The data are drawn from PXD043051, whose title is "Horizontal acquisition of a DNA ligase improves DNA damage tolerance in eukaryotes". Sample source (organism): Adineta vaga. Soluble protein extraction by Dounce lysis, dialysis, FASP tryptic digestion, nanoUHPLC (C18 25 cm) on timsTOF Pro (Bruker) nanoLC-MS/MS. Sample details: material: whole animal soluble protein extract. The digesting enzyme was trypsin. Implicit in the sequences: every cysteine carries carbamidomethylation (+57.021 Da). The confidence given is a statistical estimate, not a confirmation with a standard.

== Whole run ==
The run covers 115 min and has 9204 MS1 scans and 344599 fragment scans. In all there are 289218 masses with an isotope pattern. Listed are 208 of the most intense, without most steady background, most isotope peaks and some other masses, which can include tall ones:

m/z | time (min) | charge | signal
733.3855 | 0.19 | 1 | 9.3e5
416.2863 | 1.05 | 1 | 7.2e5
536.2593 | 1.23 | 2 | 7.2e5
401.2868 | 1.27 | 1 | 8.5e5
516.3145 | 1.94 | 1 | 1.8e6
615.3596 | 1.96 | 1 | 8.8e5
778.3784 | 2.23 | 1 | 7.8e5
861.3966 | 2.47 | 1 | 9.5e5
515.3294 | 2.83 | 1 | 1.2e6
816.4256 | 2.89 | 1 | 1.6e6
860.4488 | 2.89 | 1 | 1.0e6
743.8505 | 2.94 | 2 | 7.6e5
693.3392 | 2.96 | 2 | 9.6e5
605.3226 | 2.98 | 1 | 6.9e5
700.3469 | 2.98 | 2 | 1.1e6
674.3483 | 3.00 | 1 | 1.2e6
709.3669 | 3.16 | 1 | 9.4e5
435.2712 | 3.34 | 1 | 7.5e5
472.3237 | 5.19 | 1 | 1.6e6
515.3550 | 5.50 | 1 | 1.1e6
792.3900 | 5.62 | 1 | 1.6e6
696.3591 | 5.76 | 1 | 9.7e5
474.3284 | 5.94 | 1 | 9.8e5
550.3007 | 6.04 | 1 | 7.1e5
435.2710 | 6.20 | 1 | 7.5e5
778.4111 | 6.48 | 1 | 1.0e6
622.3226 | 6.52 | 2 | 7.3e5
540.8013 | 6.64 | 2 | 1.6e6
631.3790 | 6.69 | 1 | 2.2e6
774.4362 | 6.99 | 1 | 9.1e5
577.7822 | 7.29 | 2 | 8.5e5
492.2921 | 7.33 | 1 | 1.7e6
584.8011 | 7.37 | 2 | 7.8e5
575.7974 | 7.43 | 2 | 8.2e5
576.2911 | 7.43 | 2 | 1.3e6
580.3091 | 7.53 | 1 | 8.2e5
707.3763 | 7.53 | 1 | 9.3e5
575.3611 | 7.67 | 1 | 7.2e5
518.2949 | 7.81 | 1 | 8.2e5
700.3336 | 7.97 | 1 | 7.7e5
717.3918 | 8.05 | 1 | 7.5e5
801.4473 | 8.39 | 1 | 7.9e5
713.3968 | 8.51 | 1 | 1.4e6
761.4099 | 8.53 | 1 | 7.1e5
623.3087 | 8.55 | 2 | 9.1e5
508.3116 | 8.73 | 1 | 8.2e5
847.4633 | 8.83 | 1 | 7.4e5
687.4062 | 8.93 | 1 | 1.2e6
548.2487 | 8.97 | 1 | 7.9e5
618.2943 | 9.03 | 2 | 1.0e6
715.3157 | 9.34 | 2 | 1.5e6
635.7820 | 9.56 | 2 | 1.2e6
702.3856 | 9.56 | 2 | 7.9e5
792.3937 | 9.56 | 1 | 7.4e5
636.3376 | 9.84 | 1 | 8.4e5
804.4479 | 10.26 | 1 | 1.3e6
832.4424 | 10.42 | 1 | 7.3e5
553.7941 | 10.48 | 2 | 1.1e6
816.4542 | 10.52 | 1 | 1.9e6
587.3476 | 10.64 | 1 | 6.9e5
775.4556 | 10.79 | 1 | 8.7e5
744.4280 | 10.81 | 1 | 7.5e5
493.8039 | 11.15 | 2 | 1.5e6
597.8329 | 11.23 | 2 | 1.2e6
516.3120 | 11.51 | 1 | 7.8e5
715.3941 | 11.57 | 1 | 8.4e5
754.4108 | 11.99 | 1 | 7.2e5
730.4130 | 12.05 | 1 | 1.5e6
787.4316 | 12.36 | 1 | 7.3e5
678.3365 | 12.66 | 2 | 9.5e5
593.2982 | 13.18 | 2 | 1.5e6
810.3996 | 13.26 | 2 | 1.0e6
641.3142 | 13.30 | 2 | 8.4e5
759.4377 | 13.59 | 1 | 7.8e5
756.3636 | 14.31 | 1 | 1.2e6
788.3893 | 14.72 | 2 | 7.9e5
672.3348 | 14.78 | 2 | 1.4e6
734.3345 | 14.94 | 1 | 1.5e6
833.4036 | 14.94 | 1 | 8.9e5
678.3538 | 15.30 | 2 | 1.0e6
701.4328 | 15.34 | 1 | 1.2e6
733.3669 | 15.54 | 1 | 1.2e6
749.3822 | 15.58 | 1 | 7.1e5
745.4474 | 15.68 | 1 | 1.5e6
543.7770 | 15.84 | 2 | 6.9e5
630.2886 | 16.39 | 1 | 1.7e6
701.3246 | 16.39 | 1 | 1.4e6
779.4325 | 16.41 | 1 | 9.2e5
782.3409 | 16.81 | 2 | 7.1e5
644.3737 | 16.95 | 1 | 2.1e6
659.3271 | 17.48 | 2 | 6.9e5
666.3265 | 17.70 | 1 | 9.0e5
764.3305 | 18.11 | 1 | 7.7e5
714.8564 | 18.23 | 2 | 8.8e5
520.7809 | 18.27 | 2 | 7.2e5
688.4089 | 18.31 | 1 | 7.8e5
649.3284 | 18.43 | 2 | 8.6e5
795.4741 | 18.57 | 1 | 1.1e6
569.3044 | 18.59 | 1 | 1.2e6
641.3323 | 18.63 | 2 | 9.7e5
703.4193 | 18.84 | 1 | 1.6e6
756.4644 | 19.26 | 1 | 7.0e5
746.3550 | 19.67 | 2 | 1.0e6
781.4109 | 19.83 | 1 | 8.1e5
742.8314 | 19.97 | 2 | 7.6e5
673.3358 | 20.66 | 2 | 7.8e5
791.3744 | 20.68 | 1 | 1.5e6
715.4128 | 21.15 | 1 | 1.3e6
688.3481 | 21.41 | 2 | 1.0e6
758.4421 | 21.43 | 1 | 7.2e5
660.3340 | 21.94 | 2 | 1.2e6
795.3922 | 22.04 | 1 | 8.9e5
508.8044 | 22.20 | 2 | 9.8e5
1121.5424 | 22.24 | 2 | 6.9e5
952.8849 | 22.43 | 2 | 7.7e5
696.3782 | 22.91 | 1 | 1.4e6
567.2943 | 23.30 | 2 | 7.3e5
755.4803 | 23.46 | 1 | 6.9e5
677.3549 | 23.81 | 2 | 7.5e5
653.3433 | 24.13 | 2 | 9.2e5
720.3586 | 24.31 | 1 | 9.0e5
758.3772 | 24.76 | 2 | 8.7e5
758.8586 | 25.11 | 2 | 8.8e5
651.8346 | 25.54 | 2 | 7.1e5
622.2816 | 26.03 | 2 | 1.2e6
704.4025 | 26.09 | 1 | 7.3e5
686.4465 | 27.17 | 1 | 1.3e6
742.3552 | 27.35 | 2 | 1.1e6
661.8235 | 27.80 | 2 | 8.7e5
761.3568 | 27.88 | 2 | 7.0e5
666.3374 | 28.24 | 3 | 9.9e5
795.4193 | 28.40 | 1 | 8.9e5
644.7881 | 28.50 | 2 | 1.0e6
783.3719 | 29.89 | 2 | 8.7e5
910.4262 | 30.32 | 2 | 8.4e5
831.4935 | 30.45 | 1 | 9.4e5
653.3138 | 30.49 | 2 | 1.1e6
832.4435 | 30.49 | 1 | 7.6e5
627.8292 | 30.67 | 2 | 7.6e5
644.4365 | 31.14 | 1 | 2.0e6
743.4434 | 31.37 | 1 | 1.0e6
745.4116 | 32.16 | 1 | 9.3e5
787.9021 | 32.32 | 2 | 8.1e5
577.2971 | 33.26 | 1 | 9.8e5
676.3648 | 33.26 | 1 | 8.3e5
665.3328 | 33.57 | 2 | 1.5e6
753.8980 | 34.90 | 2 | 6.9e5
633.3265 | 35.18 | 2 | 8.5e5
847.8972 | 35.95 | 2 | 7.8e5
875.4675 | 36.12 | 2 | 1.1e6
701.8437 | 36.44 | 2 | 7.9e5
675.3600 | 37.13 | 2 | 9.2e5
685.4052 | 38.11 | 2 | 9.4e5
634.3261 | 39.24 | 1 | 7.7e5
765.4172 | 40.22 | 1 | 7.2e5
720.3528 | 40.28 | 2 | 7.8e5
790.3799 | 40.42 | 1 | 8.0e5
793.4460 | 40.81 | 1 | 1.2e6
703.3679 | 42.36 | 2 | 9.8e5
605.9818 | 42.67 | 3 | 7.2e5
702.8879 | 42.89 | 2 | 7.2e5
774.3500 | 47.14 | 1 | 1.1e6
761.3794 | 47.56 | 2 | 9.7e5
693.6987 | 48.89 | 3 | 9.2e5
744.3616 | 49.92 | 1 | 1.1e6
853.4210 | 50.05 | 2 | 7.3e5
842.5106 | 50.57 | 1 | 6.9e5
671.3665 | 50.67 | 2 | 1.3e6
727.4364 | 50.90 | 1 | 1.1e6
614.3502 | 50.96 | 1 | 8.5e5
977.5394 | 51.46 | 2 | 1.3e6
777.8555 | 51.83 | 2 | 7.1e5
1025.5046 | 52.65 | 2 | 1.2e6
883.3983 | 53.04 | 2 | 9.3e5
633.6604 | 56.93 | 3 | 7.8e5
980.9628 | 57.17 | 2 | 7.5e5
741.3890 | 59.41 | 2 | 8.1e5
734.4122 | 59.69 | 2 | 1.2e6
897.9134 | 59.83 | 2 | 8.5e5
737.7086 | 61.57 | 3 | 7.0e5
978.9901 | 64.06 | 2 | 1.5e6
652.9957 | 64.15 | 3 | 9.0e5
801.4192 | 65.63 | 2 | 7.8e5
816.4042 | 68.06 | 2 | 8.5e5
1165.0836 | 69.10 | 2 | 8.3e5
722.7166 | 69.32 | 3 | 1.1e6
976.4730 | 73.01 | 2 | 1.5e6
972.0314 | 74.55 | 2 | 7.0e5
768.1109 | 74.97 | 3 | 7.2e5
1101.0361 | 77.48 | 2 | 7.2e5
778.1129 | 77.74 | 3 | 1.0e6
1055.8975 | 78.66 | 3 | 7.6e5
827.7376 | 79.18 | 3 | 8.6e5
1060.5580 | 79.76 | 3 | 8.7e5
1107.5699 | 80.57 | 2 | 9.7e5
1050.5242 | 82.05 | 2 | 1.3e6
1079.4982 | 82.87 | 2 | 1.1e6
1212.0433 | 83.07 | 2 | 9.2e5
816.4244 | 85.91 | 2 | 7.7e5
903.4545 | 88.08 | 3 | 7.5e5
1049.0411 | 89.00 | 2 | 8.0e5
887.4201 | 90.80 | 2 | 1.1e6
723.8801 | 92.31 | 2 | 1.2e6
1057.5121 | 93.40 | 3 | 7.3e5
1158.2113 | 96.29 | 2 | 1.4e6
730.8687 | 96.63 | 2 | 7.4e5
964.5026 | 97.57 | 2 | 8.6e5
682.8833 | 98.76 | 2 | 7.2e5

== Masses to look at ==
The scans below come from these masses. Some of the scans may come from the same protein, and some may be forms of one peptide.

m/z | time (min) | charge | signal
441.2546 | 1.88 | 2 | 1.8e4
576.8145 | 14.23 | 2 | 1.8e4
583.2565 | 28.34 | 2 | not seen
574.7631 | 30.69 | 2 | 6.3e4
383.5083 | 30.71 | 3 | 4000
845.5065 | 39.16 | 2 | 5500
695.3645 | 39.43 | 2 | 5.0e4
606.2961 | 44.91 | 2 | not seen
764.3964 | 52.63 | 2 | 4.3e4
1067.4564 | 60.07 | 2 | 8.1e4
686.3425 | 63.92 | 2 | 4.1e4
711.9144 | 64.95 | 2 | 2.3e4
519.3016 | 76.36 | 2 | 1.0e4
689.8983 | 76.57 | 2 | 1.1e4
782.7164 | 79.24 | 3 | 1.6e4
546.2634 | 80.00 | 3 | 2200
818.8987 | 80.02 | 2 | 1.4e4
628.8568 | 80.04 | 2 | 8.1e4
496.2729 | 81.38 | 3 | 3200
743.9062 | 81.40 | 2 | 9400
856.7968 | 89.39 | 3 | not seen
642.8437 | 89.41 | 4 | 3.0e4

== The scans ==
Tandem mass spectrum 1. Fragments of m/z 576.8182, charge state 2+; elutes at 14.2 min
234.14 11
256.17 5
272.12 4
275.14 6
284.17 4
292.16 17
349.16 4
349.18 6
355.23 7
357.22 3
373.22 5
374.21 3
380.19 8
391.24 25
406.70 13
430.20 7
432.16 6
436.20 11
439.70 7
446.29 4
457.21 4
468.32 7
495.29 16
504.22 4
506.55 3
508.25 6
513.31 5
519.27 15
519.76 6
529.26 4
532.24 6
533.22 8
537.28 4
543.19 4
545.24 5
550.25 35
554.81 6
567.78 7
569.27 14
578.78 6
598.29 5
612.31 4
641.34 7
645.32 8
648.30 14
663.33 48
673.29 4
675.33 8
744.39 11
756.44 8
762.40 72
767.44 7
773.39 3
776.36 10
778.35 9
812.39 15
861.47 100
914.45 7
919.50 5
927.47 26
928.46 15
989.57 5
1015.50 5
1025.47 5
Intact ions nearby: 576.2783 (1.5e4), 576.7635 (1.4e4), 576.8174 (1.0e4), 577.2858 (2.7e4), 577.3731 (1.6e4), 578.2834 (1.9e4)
Best candidate: YKVVLNSDSK (prob. 99%)
Protein: 1,4-alpha-glucan branching enzyme (XAT740_LOCUS38543, A0A815RV69, Adineta ricciae)
Ions assigned: 234.14 = y2, 275.14 = b2-NH3, 292.16 = b2, 349.18 = y3, 373.22 = b3-H2O, 374.21 = b3-NH3, 391.24 = b3, 436.20 = y4, 495.29 = y9²⁺, 532.24 = y5-H2O, 533.22 = y5-NH3, 550.25 = y5, 645.32 = y6-H2O, 663.33 = y6, 744.39 = y7-H2O, 762.40 = y7, 861.47 = y8, 919.50 = b8, 989.57 = y9

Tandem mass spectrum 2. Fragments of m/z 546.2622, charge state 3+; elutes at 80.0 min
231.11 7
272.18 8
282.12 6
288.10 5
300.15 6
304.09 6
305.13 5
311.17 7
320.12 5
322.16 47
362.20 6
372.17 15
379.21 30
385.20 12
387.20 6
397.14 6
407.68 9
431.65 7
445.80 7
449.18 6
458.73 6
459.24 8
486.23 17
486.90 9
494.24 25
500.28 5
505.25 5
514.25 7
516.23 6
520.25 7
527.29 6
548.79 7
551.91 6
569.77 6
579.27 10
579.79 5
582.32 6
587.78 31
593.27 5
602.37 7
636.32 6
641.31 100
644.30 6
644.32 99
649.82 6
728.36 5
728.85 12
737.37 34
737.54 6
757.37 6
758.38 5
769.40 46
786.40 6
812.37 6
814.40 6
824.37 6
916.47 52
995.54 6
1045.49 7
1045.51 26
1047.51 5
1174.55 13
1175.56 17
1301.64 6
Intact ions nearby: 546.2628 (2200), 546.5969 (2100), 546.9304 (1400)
Best candidate: YWLEEFKFDGFR (prob. 99%)
Protein: 1,4-alpha-glucan branching enzyme (XAT740_LOCUS38543, A0A815RV69, Adineta ricciae)
Ions assigned: 320.12 = internal-FDG, 322.16 = a2, 372.17 = internal-LEE, 379.21 = y3, 385.20 = y6²⁺, 458.73 = y7²⁺, 494.24 = y4, 514.25 = y8-H2O²⁺, 579.27 = y9-NH3²⁺, 587.78 = y9²⁺, 641.31 = y5, 644.32 = y10²⁺, 728.36 = y11-H2O²⁺, 728.85 = y11-NH3²⁺, 737.37 = y11²⁺, 769.40 = y6, 916.47 = y7, 1045.51 = y8, 1174.55 = y9, 1175.56 = y9 13C

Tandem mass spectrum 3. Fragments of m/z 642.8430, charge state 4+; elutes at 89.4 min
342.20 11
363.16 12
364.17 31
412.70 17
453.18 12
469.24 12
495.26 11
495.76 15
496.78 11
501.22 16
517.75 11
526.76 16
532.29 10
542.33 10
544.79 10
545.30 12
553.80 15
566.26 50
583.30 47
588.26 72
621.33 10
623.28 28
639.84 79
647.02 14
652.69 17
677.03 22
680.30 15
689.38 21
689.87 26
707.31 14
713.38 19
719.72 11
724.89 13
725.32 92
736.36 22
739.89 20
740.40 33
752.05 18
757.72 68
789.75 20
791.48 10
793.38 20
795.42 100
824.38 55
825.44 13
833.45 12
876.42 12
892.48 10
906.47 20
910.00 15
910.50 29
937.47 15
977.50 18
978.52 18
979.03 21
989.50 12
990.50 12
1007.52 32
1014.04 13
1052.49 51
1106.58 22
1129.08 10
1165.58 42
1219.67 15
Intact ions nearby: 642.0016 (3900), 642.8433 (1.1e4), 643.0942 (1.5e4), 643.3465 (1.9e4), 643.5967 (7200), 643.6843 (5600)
Best candidate: ALIDEAHGLGLTVLLDLVHSHGCK (prob. 99%)
Protein: 1,4-alpha-glucan branching enzyme (XAT740_LOCUS38543, A0A815RV69, Adineta ricciae)
Ions assigned: 342.20 = internal-LID, 363.16 = y6²⁺, 364.17 = y3, 412.70 = y7²⁺, 453.18 = internal-DEAH, 469.24 = y8²⁺, 501.22 = y4, 517.75 = y9-H2O²⁺, 526.76 = y9²⁺, 583.30 = y10²⁺, 588.26 = y5, 639.84 = y11²⁺, 652.69 = y18³⁺, 689.38 = y12²⁺, 689.87 = y12²⁺ 13C, 707.31 = y6-H2O, 725.32 = y6, 739.89 = y13²⁺, 740.40 = y13²⁺ 13C, 757.72 = y21³⁺, 795.42 = y22³⁺, 824.38 = y7, 910.00 = y17²⁺, 910.50 = y17²⁺ 13C, 937.47 = y8, 977.50 = b10, 978.52 = y18²⁺, 1014.04 = y19²⁺, 1052.49 = y9, 1165.58 = y10

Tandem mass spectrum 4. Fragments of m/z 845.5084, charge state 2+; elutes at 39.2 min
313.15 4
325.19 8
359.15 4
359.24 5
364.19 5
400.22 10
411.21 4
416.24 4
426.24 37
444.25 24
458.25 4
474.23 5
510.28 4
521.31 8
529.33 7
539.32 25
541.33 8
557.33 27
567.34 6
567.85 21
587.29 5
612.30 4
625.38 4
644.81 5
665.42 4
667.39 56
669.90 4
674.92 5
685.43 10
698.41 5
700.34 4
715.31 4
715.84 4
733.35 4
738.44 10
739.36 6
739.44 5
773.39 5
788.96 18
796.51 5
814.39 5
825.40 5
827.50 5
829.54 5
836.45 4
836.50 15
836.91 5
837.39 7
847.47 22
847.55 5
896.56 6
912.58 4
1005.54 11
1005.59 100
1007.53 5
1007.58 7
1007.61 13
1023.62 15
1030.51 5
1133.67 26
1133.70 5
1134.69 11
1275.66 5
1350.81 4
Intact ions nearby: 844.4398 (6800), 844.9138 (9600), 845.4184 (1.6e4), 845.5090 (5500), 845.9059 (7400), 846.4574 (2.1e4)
Best candidate: TTQIIKPIQPPNAIR (prob. 90%)
Protein: Signal recognition particle subunit SRP68 (JYZ213_LOCUS27100, A0A814WF30, Adineta steineri)
Ions assigned: 313.15 = b3-H2O, 359.24 = y3, 426.24 = b4-H2O, 444.25 = b4, 529.33 = a5, 539.32 = b5-H2O, 557.33 = b5, 567.34 = y10²⁺, 667.39 = y6, 685.43 = b6, 836.50 = p-H2O²⁺, 1005.59 = y9, 1023.62 = b9, 1133.67 = y10

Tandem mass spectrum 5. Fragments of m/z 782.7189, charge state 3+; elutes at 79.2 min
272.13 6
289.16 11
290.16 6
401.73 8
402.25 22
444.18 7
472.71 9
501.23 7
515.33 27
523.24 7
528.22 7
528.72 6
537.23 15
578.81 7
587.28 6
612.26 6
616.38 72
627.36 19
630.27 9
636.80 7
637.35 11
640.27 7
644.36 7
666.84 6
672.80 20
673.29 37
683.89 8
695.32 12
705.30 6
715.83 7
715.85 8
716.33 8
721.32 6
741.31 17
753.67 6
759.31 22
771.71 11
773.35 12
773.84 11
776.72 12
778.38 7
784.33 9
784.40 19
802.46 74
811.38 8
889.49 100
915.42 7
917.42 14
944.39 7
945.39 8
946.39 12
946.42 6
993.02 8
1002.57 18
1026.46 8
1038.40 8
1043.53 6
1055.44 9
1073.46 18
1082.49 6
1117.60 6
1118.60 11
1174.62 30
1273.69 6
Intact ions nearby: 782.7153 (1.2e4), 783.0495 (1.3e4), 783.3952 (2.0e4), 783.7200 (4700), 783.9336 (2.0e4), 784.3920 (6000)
Best candidate: no peptide assigned

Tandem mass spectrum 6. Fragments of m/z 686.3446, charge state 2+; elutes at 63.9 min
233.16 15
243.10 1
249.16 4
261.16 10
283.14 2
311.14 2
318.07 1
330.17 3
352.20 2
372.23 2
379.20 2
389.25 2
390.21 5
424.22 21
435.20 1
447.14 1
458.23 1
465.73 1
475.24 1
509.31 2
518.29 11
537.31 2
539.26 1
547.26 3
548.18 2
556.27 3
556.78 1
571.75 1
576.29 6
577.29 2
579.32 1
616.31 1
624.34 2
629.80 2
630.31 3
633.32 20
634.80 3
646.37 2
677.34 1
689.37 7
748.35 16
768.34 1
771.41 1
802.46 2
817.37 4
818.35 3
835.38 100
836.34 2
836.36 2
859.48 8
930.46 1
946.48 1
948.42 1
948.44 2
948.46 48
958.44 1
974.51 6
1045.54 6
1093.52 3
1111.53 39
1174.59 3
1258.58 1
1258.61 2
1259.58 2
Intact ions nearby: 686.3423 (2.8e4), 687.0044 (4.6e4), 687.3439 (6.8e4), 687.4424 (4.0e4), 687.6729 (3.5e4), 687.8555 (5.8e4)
Best candidate: LFYLSDDETLR (prob. 99%)
Protein: 1,4-alpha-glucan branching enzyme (XAT740_LOCUS38543, A0A815RV69, Adineta ricciae)
Ions assigned: 233.16 = a2, 261.16 = b2, 311.14 = internal-FY, 372.23 = y3-NH3, 389.25 = y3, 424.22 = b3, 447.14 = internal-SDDE, 465.73 = y8-H2O²⁺, 518.29 = y4, 547.26 = y9-H2O²⁺, 556.27 = y9²⁺, 624.34 = b5, 629.80 = y10²⁺, 633.32 = y5, 677.34 = p-H2O²⁺, 748.35 = y6, 817.37 = y7-H2O, 818.35 = y7-NH3, 835.38 = y7, 930.46 = y8-H2O, 948.46 = y8, 1093.52 = y9-H2O, 1111.53 = y9, 1258.58 = y10, 1259.58 = y10 13C

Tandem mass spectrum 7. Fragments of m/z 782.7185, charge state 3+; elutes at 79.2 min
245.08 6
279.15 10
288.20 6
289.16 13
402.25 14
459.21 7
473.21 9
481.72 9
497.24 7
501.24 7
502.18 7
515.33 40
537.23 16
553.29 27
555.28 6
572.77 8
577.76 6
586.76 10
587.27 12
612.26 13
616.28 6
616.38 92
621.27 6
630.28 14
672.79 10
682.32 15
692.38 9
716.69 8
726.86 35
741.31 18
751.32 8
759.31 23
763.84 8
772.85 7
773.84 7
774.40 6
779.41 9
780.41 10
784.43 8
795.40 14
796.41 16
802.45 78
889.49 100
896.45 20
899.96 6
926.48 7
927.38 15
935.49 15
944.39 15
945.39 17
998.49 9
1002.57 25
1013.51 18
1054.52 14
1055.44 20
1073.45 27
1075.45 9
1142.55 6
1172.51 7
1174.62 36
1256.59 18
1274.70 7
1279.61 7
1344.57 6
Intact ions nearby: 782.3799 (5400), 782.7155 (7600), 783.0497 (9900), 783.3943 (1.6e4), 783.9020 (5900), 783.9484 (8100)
Best candidate: no confident match

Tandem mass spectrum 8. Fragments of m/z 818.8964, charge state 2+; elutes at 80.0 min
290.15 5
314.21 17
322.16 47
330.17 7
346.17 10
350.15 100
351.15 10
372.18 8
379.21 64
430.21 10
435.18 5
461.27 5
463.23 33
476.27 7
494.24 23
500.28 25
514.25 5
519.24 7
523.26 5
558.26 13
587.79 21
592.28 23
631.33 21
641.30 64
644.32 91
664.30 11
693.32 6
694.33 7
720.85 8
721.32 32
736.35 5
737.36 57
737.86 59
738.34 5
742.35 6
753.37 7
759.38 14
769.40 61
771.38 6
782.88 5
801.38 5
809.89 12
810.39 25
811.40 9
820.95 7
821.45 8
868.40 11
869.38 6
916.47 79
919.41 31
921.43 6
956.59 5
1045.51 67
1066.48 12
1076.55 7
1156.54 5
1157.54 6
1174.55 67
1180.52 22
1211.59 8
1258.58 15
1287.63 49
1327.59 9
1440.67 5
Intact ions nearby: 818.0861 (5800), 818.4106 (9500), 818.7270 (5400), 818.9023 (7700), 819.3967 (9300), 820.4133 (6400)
Same neutral mass as scan 2, in a different charge state and at about the same time. Shared peaks include scan 2's y5, y6, y7, y8, y9, y9²⁺, y10²⁺ and y11²⁺.
Best candidate: YWLEEFKFDGFR (prob. 99%)
Protein: 1,4-alpha-glucan branching enzyme (XAT740_LOCUS38543, A0A815RV69, Adineta ricciae)
Ions assigned: 322.16 = a2, 350.15 = b2, 372.18 = internal-LEE, 379.21 = y3, 463.23 = b3, 494.24 = y4, 514.25 = y8-H2O²⁺, 519.24 = internal-LEEF, 523.26 = y8²⁺, 558.26 = internal-WLEE, 587.79 = y9²⁺, 592.28 = b4, 641.30 = y5, 644.32 = y10²⁺, 693.32 = a5, 721.32 = b5, 737.36 = y11²⁺, 737.86 = y11²⁺ 13C, 769.40 = y6, 809.89 = p-H2O²⁺, 810.39 = p-NH3²⁺, 868.40 = b6, 916.47 = y7, 1045.51 = y8, 1156.54 = y9-H2O, 1157.54 = y9-NH3, 1174.55 = y9, 1258.58 = b9, 1287.63 = y10

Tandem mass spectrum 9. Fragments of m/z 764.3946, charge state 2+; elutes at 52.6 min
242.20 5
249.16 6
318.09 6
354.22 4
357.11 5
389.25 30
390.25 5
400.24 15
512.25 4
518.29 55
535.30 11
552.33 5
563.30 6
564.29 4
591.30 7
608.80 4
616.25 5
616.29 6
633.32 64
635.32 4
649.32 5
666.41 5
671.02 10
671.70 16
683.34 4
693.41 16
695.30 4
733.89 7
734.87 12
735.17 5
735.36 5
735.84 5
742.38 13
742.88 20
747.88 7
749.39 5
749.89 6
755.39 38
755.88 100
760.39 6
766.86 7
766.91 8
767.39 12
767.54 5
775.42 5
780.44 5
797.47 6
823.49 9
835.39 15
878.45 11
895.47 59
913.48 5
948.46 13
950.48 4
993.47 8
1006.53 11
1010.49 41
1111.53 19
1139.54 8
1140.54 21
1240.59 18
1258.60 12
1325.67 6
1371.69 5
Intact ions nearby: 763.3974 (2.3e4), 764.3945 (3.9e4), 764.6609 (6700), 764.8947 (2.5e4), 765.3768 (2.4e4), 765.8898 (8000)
Against scan 6, this peptide measures about 156.10 Da heavier. Recurring here: that scan's y3, y4, y5, y7, y8, y9 and y10. Shifted by that mass: scan 6's b5 to 780.44 (b6 here).
Best candidate: RLFYLSDDETLR (prob. 99%)
Protein: 1,4-alpha-glucan branching enzyme (XAT740_LOCUS38543, A0A815RV69, Adineta ricciae)
Ions assigned: 242.20 = a2, 318.09 = internal-SDD, 389.25 = y3, 400.24 = b3-NH3, 518.29 = y4, 563.30 = b4-NH3, 616.29 = y5-NH3, 633.32 = y5, 693.41 = b5, 755.39 = p-H2O²⁺, 755.88 = p-NH3²⁺, 780.44 = b6, 835.39 = y7, 878.45 = b7-NH3, 895.47 = b7, 948.46 = y8, 993.47 = b8-NH3, 1010.49 = b8, 1111.53 = y9, 1139.54 = b9, 1240.59 = b10, 1258.60 = y10, 1371.69 = y11

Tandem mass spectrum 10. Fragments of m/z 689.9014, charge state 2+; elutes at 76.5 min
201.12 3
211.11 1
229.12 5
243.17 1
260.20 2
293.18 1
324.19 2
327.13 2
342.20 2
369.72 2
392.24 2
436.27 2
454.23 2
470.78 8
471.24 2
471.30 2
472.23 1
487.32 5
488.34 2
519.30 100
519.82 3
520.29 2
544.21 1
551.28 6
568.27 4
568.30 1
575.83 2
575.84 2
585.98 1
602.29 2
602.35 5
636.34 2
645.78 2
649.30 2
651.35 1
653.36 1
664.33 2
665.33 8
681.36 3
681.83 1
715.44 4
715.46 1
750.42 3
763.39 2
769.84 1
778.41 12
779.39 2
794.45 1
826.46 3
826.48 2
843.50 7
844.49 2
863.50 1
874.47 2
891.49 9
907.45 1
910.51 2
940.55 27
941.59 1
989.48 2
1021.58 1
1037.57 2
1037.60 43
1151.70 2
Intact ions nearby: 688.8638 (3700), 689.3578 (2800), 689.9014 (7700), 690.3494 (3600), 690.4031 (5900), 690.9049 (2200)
Best candidate: EIVPPQLDNLLK (prob. 80%); EVIPPQLDNLLK (prob. 15%)
The order of two neighbouring residues is in doubt.
Protein: 1,4-alpha-glucan branching enzyme (XAT740_LOCUS38543, A0A815RV69, Adineta ricciae), if the peptide is right
Ions assigned, taking the likeliest candidate: 201.12 = internal-LD-CO, 229.12 = internal-LD, 243.17 = y2-NH3, 260.20 = y2, 324.19 = b3-H2O, 342.20 = b3, 470.78 = y8²⁺, 487.32 = y4, 519.30 = y9²⁺, 551.28 = internal-PPQLD, 568.27 = internal-PQLDN, 602.35 = y5, 665.33 = internal-PPQLDN, 681.36 = internal-PQLDNL, 715.44 = y6, 826.46 = y7-NH3, 843.50 = y7, 874.47 = b8-H2O, 940.55 = y8, 1037.60 = y9

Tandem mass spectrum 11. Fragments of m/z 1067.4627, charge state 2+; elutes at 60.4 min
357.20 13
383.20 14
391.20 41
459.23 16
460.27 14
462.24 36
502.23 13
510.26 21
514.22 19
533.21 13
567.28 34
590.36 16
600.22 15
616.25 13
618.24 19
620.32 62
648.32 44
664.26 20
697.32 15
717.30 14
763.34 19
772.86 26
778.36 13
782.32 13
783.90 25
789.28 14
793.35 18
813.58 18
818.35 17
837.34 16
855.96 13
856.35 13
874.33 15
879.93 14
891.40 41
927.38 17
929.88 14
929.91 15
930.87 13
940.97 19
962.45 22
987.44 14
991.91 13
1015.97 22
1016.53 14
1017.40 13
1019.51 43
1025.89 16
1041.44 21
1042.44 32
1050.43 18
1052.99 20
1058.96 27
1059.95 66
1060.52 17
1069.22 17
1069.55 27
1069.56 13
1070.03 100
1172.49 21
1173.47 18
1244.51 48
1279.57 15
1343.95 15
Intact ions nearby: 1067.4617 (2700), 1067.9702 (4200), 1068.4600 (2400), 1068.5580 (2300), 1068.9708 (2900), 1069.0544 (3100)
Best candidate: YLNAWDQAMNACEEQYK (prob. 99%)
Protein: a variant or close relative of 1,4-alpha-glucan branching enzyme (XAT740_LOCUS38543, A0A815RV69, Adineta ricciae)
Ions assigned: 391.20 = b3, 462.24 = b4, 567.28 = y4, 620.32 = a5, 648.32 = b5, 763.34 = b6, 856.35 = y6, 891.40 = b7, 927.38 = y7, 962.45 = b8, 1041.44 = y8, 1172.49 = y9

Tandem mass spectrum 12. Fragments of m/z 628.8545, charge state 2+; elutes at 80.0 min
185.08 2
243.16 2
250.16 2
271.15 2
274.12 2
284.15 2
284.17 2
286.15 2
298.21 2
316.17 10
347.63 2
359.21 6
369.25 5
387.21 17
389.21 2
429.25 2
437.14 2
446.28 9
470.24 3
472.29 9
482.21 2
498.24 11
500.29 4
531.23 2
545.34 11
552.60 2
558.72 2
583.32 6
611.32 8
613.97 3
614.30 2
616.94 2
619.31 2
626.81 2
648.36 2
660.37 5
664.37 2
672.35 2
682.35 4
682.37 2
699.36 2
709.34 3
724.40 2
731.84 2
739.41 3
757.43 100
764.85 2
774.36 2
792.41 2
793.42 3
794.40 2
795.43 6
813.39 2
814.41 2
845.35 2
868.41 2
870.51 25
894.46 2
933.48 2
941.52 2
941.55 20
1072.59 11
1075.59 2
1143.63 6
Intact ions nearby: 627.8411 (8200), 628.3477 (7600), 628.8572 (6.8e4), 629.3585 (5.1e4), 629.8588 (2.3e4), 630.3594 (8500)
Best candidate: LAMAIPDVWIK (prob. 99%)
Protein: 1,4-alpha-glucan branching enzyme (XAT740_LOCUS38543, A0A815RV69, Adineta ricciae)
Ions assigned: 286.15 = internal-VW, 316.17 = b3, 359.21 = a4, 387.21 = b4, 429.25 = y3-NH3, 446.28 = y3, 472.29 = a5, 498.24 = internal-PDVW, 500.29 = b5, 545.34 = y4, 611.32 = internal-PDVWI, 660.37 = y5, 739.41 = y6-H2O, 757.43 = y6, 870.51 = y7, 941.55 = y8, 1072.59 = y9, 1143.63 = y10

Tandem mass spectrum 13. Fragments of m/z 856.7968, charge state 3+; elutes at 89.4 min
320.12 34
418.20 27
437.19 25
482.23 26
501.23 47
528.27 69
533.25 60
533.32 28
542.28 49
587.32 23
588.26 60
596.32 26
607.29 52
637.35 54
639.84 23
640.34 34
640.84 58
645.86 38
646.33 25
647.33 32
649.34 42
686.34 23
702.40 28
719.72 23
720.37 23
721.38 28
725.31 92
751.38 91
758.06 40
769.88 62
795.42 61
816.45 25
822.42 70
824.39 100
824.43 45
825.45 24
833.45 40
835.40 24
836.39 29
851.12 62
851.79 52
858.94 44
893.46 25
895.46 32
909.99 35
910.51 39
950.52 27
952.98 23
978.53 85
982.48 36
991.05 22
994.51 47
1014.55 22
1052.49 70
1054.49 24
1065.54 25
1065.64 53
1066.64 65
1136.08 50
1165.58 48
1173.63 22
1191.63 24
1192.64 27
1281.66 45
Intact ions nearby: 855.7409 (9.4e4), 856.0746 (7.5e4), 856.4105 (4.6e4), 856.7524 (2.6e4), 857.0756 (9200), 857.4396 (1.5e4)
Same neutral mass as scan 3, at another charge and at about the same time. Recurring here: that scan's y6, y7, y9, y10, y11²⁺, y17²⁺, y18²⁺ and y22³⁺.
Best candidate: ALIDEAHGLGLTVLLDLVHSHGCK (prob. 99%)
Protein: 1,4-alpha-glucan branching enzyme (XAT740_LOCUS38543, A0A815RV69, Adineta ricciae)
Ions assigned: 501.23 = y4, 542.28 = b5, 587.32 = b12-H2O²⁺, 588.26 = y5, 596.32 = b12²⁺, 639.84 = y11²⁺, 640.34 = y11²⁺ 13C, 645.86 = b13²⁺, 702.40 = b14²⁺, 725.31 = y6, 795.42 = y22³⁺, 816.45 = b16²⁺, 824.39 = y7, 851.12 = p-NH3³⁺, 909.99 = y17²⁺, 978.53 = y18²⁺, 991.05 = b19²⁺, 1052.49 = y9, 1136.08 = y21²⁺, 1165.58 = y10, 1173.63 = b12-H2O, 1191.63 = b12, 1192.64 = y22²⁺
Probably co-isolated: LCYVALDFEQEMATAASTSSLEK (3+, m/z 855.40): 437.19 = b3, 607.29 = b5, 751.38 = y7, 822.42 = y8, 835.40 = b7, 893.46 = y9, 994.51 = y10, 1065.54 = y11

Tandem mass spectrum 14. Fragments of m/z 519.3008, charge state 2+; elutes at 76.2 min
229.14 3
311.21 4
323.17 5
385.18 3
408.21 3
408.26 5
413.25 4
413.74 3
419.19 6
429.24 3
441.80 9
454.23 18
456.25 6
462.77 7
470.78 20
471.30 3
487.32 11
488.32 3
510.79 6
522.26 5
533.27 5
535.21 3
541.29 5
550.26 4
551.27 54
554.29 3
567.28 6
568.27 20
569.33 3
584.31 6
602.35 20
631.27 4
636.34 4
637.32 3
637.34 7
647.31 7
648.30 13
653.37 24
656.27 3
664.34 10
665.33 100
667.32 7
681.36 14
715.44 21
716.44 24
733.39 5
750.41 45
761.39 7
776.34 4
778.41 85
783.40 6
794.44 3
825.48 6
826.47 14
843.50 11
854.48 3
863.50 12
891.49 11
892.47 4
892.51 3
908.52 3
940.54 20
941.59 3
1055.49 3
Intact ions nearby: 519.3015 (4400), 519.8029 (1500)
Best candidate: PPQLDNLLK (prob. 99%)
Protein: 1,4-alpha-glucan branching enzyme (XAT740_LOCUS38543, A0A815RV69, Adineta ricciae)
Ions assigned: 323.17 = b3, 413.25 = y7-H2O²⁺, 413.74 = y7-NH3²⁺, 454.23 = internal-PQLD, 470.78 = y8²⁺, 487.32 = y4, 510.79 = p-NH3²⁺, 533.27 = b5-H2O, 568.27 = internal-PQLDN, 602.35 = y5, 647.31 = b6-H2O, 648.30 = b6-NH3, 665.33 = b6, 715.44 = y6, 750.41 = a7, 761.39 = b7-NH3, 778.41 = b7, 825.48 = y7-H2O, 826.47 = y7-NH3, 843.50 = y7, 863.50 = a8, 891.49 = b8, 940.54 = y8

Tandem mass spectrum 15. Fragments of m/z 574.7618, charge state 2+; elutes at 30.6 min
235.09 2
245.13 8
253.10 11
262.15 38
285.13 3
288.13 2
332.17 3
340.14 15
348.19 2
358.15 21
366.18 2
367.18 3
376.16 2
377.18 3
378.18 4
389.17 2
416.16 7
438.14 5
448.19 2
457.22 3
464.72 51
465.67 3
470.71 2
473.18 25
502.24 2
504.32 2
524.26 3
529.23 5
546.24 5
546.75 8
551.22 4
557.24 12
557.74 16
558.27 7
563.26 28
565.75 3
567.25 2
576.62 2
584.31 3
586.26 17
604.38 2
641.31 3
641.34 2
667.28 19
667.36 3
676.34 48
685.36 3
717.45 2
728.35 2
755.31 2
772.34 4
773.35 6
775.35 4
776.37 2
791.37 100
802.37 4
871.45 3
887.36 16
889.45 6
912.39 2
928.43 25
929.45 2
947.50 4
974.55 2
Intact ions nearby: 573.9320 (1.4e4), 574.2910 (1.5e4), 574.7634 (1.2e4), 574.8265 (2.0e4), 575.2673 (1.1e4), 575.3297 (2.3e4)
Best candidate: GYHDLWDSR (prob. 99%)
Protein: 1,4-alpha-glucan branching enzyme (XAT740_LOCUS38543, A0A815RV69, Adineta ricciae)
Ions assigned: 245.13 = y2-NH3, 253.10 = internal-HD, 262.15 = y2, 340.14 = b3-H2O, 358.15 = b3, 377.18 = y3, 416.16 = internal-YHD, 464.72 = y7²⁺, 473.18 = b4, 546.24 = y8²⁺, 558.27 = a5, 563.26 = y4, 565.75 = p-H2O²⁺, 586.26 = b5, 676.34 = y5, 772.34 = b6, 773.35 = y6-H2O, 791.37 = y6, 887.36 = b7, 928.43 = y7

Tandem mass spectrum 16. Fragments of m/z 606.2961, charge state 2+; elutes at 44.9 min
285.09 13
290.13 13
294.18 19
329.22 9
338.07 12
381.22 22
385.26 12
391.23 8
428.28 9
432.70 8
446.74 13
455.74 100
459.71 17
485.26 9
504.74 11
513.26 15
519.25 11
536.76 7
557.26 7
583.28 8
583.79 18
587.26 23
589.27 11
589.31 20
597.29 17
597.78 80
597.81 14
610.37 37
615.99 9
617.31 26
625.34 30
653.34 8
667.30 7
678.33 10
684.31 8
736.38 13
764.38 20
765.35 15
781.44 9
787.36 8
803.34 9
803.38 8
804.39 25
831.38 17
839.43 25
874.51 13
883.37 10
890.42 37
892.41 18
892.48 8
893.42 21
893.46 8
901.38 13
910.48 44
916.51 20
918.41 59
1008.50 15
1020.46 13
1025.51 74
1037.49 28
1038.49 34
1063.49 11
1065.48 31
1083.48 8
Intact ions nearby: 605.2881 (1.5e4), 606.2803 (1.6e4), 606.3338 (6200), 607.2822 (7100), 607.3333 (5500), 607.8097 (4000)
Best candidate: WDERPFSFK (prob. 99%)
Protein: 1,4-alpha-glucan branching enzyme (XAT740_LOCUS38543, A0A815RV69, Adineta ricciae)
Ions assigned: 294.18 = y2, 381.22 = y3, 391.23 = y6²⁺, 446.74 = y7-H2O²⁺, 455.74 = y7²⁺, 459.71 = b7²⁺, 504.74 = y8-NH3²⁺, 513.26 = y8²⁺, 587.26 = b4, 597.29 = p-H2O²⁺, 597.78 = p-NH3²⁺, 625.34 = y5, 684.31 = b5, 781.44 = y6, 803.38 = a6, 831.38 = b6, 890.42 = a7, 892.48 = y7-H2O, 893.46 = y7-NH3, 901.38 = b7-NH3, 910.48 = y7, 918.41 = b7, 1025.51 = y8, 1037.49 = a8, 1038.49 = a8 13C, 1065.48 = b8

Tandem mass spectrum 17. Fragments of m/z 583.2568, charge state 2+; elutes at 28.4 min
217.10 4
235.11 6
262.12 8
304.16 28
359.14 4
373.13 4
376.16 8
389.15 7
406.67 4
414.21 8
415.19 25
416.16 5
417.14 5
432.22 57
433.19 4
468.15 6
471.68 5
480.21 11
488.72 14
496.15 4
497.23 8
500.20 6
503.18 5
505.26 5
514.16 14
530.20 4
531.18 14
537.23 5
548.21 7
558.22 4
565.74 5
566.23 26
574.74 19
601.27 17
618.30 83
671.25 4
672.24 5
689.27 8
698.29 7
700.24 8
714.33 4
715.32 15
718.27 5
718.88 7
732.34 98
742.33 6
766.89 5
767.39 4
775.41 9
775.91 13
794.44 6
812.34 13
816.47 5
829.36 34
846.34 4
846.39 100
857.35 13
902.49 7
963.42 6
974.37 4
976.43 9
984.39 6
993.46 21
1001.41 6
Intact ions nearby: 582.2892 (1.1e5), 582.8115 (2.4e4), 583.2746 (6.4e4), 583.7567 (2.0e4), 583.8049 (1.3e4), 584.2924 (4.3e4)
Best candidate: GDFNNWQER (prob. 99%)
Protein: 1,4-alpha-glucan branching enzyme (XAT740_LOCUS38543, A0A815RV69, Adineta ricciae)
Ions assigned: 262.12 = internal-FN, 304.16 = y2, 376.16 = internal-FNN, 414.21 = y3-H2O, 415.19 = y3-NH3, 416.16 = b4-H2O, 417.14 = b4-NH3, 432.22 = y3, 488.72 = y7-NH3²⁺, 497.23 = y7²⁺, 530.20 = b5-H2O, 531.18 = b5-NH3, 548.21 = b5, 574.74 = p-NH3²⁺, 601.27 = y4-NH3, 618.30 = y4, 714.33 = y5-H2O, 715.32 = y5-NH3, 732.34 = y5, 829.36 = y6-NH3, 846.39 = y6, 974.37 = b8-NH3, 976.43 = y7-NH3, 993.46 = y7

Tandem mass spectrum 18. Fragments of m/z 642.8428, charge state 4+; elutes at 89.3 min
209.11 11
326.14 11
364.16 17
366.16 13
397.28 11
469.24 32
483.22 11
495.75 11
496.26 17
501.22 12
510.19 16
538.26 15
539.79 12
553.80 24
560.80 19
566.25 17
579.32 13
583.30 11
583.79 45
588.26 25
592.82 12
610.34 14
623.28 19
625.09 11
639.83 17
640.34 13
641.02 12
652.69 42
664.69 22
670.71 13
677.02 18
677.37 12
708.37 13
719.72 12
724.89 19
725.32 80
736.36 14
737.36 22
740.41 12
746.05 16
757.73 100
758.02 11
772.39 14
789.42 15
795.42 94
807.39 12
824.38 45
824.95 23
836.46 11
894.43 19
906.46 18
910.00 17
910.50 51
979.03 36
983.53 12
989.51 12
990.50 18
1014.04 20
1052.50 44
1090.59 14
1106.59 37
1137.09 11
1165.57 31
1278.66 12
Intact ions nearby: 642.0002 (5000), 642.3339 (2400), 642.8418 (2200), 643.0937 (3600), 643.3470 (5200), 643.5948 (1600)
Same precursor as scan 3 and at about the same time. The peaks in common include scan 3's y10, y10²⁺, y11²⁺, y17²⁺, y18³⁺, y19²⁺, y21³⁺ and y22³⁺.
Best candidate: ALIDEAHGLGLTVLLDLVHSHGCK (prob. 99%)
Protein: 1,4-alpha-glucan branching enzyme (XAT740_LOCUS38543, A0A815RV69, Adineta ricciae)
Ions assigned: 364.16 = y3, 469.24 = y8²⁺, 501.22 = y4, 583.30 = y10²⁺, 588.26 = y5, 625.09 = y23⁴⁺, 639.83 = y11²⁺, 652.69 = y18³⁺, 725.32 = y6, 757.73 = y21³⁺, 795.42 = y22³⁺, 807.39 = b8, 824.38 = y7, 824.95 = y15²⁺, 910.00 = y17²⁺, 1014.04 = y19²⁺, 1052.50 = y9, 1090.59 = b11, 1165.57 = y10, 1278.66 = y11

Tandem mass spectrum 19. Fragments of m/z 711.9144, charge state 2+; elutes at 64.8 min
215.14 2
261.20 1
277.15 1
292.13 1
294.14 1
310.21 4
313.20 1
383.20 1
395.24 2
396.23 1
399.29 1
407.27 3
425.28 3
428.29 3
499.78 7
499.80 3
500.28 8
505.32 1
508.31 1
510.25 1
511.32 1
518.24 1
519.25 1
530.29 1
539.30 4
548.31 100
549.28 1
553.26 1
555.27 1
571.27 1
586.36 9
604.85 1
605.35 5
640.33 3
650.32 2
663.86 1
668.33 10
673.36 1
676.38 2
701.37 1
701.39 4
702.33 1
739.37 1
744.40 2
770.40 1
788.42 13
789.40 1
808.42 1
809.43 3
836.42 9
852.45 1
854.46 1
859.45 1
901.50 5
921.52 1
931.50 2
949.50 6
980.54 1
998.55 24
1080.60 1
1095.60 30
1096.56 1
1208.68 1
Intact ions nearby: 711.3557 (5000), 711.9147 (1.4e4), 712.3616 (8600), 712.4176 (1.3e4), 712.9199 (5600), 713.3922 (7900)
Best candidate: LTLPPLSDGTPAIK (prob. 99%)
Protein: a variant or close relative of 1,4-alpha-glucan branching enzyme (XAT740_LOCUS38543, A0A815RV69, Adineta ricciae)
Ions assigned: 215.14 = b2, 310.21 = b3-H2O, 407.27 = b4-H2O, 425.28 = b4, 428.29 = y4, 499.78 = y10²⁺, 500.28 = y10²⁺ 13C, 511.32 = y5-H2O, 539.30 = y11-H2O²⁺, 548.31 = y11²⁺, 571.27 = internal-PLSDGT, 586.36 = y6, 604.85 = y12²⁺, 701.39 = y7, 770.40 = y8-H2O, 788.42 = y8, 901.50 = y9, 980.54 = y10-H2O, 998.55 = y10, 1095.60 = y11, 1208.68 = y12

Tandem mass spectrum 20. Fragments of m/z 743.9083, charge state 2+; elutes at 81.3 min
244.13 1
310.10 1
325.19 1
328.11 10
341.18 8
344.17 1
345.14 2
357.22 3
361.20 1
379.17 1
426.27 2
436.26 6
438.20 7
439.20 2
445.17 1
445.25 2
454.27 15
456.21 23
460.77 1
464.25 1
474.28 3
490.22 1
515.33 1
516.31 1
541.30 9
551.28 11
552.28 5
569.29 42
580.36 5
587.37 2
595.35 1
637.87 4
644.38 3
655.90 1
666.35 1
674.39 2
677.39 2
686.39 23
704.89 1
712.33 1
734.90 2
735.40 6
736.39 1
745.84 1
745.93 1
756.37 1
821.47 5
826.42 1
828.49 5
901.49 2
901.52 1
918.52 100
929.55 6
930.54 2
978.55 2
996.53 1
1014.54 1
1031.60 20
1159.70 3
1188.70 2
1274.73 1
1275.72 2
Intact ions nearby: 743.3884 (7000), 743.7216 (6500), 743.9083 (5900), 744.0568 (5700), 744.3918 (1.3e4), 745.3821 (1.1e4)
Best candidate: DPDKLPFSIIWR (prob. 99%)
Protein: Signal recognition particle subunit SRP68 (JYZ213_LOCUS27100, A0A814WF30, Adineta steineri)
Ions assigned: 244.13 = internal-DK, 310.10 = b3-H2O, 328.11 = b3, 341.18 = internal-PDK, 344.17 = y2-NH3, 357.22 = internal-DKL, 361.20 = y2, 438.20 = b4-H2O, 445.25 = internal-LPFS, 454.27 = internal-PDKL, 456.21 = b4, 474.28 = y3, 516.31 = y8²⁺, 541.30 = a5, 551.28 = b5-H2O, 569.29 = b5, 580.36 = y9²⁺, 637.87 = y10²⁺, 666.35 = b6, 674.39 = y5, 677.39 = y11-H2O²⁺, 686.39 = y11²⁺, 734.90 = p-H2O²⁺, 735.40 = p-NH3²⁺, 821.47 = y6, 901.49 = y7-NH3, 918.52 = y7, 1031.60 = y8, 1159.70 = y9, 1274.73 = y10, 1275.72 = y10 13C

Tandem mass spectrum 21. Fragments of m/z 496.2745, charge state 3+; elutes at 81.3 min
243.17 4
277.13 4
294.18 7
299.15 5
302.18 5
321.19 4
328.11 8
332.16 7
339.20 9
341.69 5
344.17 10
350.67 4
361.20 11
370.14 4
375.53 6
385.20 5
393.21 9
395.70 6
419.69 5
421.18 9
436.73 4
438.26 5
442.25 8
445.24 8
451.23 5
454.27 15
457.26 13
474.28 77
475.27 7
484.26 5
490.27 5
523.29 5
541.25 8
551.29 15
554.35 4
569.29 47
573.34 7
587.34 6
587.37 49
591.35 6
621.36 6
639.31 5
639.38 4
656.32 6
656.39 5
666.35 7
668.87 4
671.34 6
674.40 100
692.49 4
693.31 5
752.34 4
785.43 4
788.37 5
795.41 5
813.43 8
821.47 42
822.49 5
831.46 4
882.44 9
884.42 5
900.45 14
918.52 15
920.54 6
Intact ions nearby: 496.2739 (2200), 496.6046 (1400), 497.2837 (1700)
The same neutral mass as scan 20, at another charge and at about the same time. The peaks in common include scan 20's b3, b5, b6, y2, y3, y5, y6 and y7.
Best candidate: DPDKLPFSIIWR (prob. 99%)
Protein: Signal recognition particle subunit SRP68 (JYZ213_LOCUS27100, A0A814WF30, Adineta steineri)
Ions assigned: 294.18 = y4²⁺, 328.11 = b3, 332.16 = internal-PFS, 344.17 = y2-NH3, 361.20 = y2, 445.24 = internal-LPFS, 454.27 = internal-PDKL, 457.26 = y3-NH3, 474.28 = y3, 490.27 = p-H2O³⁺, 551.29 = b5-H2O, 569.29 = b5, 587.37 = y4, 656.39 = y5-H2O, 666.35 = b6, 674.40 = y5, 795.41 = b7-H2O, 813.43 = b7, 821.47 = y6, 882.44 = b8-H2O, 900.45 = b8, 918.52 = y7

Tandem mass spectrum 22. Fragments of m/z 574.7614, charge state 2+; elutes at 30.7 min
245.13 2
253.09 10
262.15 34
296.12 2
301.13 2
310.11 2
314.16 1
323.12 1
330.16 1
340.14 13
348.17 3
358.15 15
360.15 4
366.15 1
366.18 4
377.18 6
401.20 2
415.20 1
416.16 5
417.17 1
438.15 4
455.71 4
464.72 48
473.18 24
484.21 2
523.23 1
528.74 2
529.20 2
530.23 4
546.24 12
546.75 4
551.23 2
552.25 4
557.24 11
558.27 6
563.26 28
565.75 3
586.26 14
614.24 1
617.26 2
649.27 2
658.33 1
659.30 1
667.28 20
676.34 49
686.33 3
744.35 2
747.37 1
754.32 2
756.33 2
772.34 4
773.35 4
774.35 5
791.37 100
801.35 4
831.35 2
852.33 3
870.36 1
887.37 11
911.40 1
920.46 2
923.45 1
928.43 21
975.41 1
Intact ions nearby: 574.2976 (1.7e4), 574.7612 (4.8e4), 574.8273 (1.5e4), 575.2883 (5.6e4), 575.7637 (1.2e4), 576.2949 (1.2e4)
The same precursor as scan 15 and at about the same time. The peaks in common include that scan's b7, y2, y3, y4, y5, y6, y7 and y7²⁺.
Best candidate: GYHDLWDSR (prob. 99%)
Protein: 1,4-alpha-glucan branching enzyme (XAT740_LOCUS38543, A0A815RV69, Adineta ricciae)
Ions assigned: 245.13 = y2-NH3, 253.09 = internal-HD, 262.15 = y2, 301.13 = internal-YH, 330.16 = a3, 340.14 = b3-H2O, 358.15 = b3, 360.15 = y3-NH3, 366.18 = internal-HDL, 377.18 = y3, 415.20 = internal-DLW, 416.16 = internal-YHD, 455.71 = y7-H2O²⁺, 464.72 = y7²⁺, 473.18 = b4, 530.23 = internal-DLWD, 552.25 = internal-HDLW, 558.27 = a5, 563.26 = y4, 565.75 = p-H2O²⁺, 586.26 = b5, 658.33 = y5-H2O, 676.34 = y5, 744.35 = a6, 772.34 = b6, 773.35 = y6-H2O, 791.37 = y6, 887.37 = b7, 911.40 = y7-NH3, 928.43 = y7

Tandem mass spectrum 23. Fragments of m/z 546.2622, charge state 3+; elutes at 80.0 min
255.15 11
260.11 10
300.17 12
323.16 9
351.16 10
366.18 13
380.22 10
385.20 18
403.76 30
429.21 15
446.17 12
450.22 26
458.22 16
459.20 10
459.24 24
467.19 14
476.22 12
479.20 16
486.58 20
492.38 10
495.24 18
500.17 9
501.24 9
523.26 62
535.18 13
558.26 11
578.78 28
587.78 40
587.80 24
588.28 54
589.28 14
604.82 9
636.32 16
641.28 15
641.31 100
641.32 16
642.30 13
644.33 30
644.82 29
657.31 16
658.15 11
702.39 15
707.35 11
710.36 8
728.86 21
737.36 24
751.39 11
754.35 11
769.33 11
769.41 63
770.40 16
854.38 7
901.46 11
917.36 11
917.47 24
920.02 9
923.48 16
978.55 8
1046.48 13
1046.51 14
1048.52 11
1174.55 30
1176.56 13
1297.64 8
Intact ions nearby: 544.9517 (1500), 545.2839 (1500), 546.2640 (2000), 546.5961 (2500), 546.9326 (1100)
The same precursor as scan 2 and at about the same time. Recurring here: that scan's y5, y6, y6²⁺, y9, y9²⁺, y10²⁺ and y11²⁺.
Best candidate: YWLEEFKFDGFR (prob. 99%)
Protein: 1,4-alpha-glucan branching enzyme (XAT740_LOCUS38543, A0A815RV69, Adineta ricciae)
Ions assigned: 385.20 = y6²⁺, 429.21 = internal-WLE, 450.22 = y7-NH3²⁺, 467.19 = internal-FDGF, 476.22 = y4-H2O, 523.26 = y8²⁺, 558.26 = internal-WLEE, 578.78 = y9-H2O²⁺, 587.78 = y9²⁺, 588.28 = y9²⁺ 13C, 641.31 = y5, 644.33 = y10²⁺, 728.86 = y11-NH3²⁺, 737.36 = y11²⁺, 751.39 = y6-H2O, 769.41 = y6, 1174.55 = y9

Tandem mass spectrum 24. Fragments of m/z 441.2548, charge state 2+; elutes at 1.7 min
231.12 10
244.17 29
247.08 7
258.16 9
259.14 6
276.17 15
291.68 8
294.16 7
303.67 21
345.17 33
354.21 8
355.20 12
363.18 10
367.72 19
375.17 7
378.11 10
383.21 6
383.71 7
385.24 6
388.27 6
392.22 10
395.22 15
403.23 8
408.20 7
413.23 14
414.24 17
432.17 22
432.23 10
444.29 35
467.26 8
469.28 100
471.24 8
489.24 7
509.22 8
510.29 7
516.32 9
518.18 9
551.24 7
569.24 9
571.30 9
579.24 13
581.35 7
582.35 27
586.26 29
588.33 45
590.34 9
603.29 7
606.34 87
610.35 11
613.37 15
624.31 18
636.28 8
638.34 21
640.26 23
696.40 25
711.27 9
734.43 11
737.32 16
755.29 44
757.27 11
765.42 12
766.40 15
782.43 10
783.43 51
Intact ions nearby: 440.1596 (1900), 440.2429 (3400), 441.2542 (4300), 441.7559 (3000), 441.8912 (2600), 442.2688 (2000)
Best candidate: FKHPQPK (prob. 98%)
Protein: a variant or close relative of 1,4-alpha-glucan branching enzyme (XAT740_LOCUS38543, A0A815RV69, Adineta ricciae)
Ions assigned: 244.17 = y2, 258.16 = b2-H2O, 259.14 = b2-NH3, 276.17 = b2, 303.67 = y5²⁺, 354.21 = y3-H2O, 355.20 = y3-NH3, 363.18 = internal-HPQ, 367.72 = y6²⁺, 385.24 = a3, 395.22 = b3-H2O, 413.23 = b3, 469.28 = y4, 510.29 = b4, 606.34 = y5, 610.35 = a5, 638.34 = b5, 734.43 = y6

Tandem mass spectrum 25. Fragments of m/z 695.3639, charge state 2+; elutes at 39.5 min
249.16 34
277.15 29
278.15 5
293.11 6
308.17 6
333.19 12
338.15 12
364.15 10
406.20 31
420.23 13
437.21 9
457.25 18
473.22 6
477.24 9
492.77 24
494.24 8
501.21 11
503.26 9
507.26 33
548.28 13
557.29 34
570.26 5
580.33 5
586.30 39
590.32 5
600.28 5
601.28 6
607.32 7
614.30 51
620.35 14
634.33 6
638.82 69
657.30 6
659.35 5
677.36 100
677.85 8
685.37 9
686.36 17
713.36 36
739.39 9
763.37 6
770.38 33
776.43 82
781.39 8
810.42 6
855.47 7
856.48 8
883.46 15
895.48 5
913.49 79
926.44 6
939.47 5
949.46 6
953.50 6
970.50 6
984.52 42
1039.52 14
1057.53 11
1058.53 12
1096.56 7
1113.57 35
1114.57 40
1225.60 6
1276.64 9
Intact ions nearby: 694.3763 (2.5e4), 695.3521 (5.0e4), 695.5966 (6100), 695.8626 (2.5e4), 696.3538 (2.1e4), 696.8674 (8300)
Best candidate: IYEAHVGISSWK (prob. 99%)
Protein: a variant or close relative of 1,4-alpha-glucan branching enzyme (XAT740_LOCUS38543, A0A815RV69, Adineta ricciae)
Ions assigned: 249.16 = a2, 277.15 = b2, 293.11 = internal-YE, 308.17 = internal-AHV, 333.19 = y2, 338.15 = internal-EAH, 364.15 = internal-YEA, 406.20 = b3, 420.23 = y3, 437.21 = internal-EAHV, 457.25 = y8²⁺, 477.24 = b4, 492.77 = y9²⁺, 501.21 = internal-YEAH, 507.26 = y4, 548.28 = y10-H2O²⁺, 557.29 = y10²⁺, 586.30 = a5, 614.30 = b5, 620.35 = y5, 638.82 = y11²⁺, 659.35 = y6-H2O, 677.36 = y6, 685.37 = a6, 686.36 = p-H2O²⁺, 713.36 = b6, 770.38 = b7, 776.43 = y7, 855.47 = a8, 883.46 = b8, 895.48 = y8-H2O, 913.49 = y8, 970.50 = b9, 984.52 = y9, 1039.52 = b10-H2O, 1057.53 = b10, 1058.53 = b10 13C, 1113.57 = y10, 1114.57 = y10 13C, 1225.60 = b11-H2O, 1276.64 = y11

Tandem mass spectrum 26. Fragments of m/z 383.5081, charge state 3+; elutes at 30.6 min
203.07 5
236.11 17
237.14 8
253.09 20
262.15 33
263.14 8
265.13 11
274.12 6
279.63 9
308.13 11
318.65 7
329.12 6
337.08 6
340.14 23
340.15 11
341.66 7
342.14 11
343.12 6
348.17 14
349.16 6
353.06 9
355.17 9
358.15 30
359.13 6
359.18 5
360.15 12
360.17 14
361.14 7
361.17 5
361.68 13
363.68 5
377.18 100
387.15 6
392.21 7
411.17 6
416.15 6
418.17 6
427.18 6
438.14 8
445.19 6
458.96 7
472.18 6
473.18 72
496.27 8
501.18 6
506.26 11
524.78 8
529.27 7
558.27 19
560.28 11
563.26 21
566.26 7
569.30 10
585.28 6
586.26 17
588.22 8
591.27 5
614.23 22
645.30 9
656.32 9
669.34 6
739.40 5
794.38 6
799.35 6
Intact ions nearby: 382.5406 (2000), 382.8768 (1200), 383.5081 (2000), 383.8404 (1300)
The same neutral mass as scan 22, at another charge and at about the same time. Recurring here: that scan's b3, b4, b5, y2, y3 and y4.
Best candidate: GYHDLWDSR (prob. 98%)
Protein: 1,4-alpha-glucan branching enzyme (XAT740_LOCUS38543, A0A815RV69, Adineta ricciae)
Ions assigned: 262.15 = y2, 340.14 = b3-H2O, 358.15 = b3, 360.15 = y3-NH3, 377.18 = y3, 416.15 = internal-YHD, 473.18 = b4, 558.27 = a5, 563.26 = y4, 586.26 = b5

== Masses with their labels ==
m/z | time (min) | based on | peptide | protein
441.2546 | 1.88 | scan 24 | FKHPQPK | a variant or close relative of 1,4-alpha-glucan branching enzyme (A0A815RV69)
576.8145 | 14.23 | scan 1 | YKVVLNSDSK | 1,4-alpha-glucan branching enzyme (A0A815RV69)
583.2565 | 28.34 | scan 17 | GDFNNWQER | 1,4-alpha-glucan branching enzyme (A0A815RV69)
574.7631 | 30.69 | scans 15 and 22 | GYHDLWDSR | 1,4-alpha-glucan branching enzyme (A0A815RV69)
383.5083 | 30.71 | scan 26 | GYHDLWDSR | 1,4-alpha-glucan branching enzyme (A0A815RV69)
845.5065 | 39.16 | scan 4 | TTQIIKPIQPPNAIR | Signal recognition particle subunit SRP68 (A0A814WF30)
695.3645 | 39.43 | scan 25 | IYEAHVGISSWK | a variant or close relative of 1,4-alpha-glucan branching enzyme (A0A815RV69)
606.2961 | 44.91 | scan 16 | WDERPFSFK | 1,4-alpha-glucan branching enzyme (A0A815RV69)
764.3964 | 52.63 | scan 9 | RLFYLSDDETLR | 1,4-alpha-glucan branching enzyme (A0A815RV69)
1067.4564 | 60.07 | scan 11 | YLNAWDQAMNACEEQYK | a variant or close relative of 1,4-alpha-glucan branching enzyme (A0A815RV69)
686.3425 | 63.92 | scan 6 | LFYLSDDETLR | 1,4-alpha-glucan branching enzyme (A0A815RV69)
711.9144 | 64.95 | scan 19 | LTLPPLSDGTPAIK | a variant or close relative of 1,4-alpha-glucan branching enzyme (A0A815RV69)
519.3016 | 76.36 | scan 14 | PPQLDNLLK | 1,4-alpha-glucan branching enzyme (A0A815RV69)
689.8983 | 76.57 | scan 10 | EIVPPQLDNLLK (uncertain) | 1,4-alpha-glucan branching enzyme (A0A815RV69), if the peptide is right
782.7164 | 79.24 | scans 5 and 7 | not assigned | -
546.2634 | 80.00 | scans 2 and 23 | YWLEEFKFDGFR | 1,4-alpha-glucan branching enzyme (A0A815RV69)
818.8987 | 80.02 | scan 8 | YWLEEFKFDGFR | 1,4-alpha-glucan branching enzyme (A0A815RV69)
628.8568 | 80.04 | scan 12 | LAMAIPDVWIK | 1,4-alpha-glucan branching enzyme (A0A815RV69)
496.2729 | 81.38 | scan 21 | DPDKLPFSIIWR | Signal recognition particle subunit SRP68 (A0A814WF30)
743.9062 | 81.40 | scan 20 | DPDKLPFSIIWR | Signal recognition particle subunit SRP68 (A0A814WF30)
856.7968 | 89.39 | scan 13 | ALIDEAHGLGLTVLLDLVHSHGCK | 1,4-alpha-glucan branching enzyme (A0A815RV69)
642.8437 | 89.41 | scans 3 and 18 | ALIDEAHGLGLTVLLDLVHSHGCK | 1,4-alpha-glucan branching enzyme (A0A815RV69)

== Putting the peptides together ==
- Scans 1, 2, 3, 6, 8, 9, 11, 12, 13, 14, 15, 16, 17, 18, 19, 22, 23, 24, 25 and 26: 14 peptides of 1,4-alpha-glucan branching enzyme (XAT740_LOCUS38543, A0A815RV69, Adineta ricciae) or of its close relatives. Scan 10 may belong here too.
- Scans 4, 20 and 21: 2 peptides of Signal recognition particle subunit SRP68 (JYZ213_LOCUS27100, A0A814WF30, Adineta steineri). These scans cover residues 291-302 and 461-475 of its 550 residues.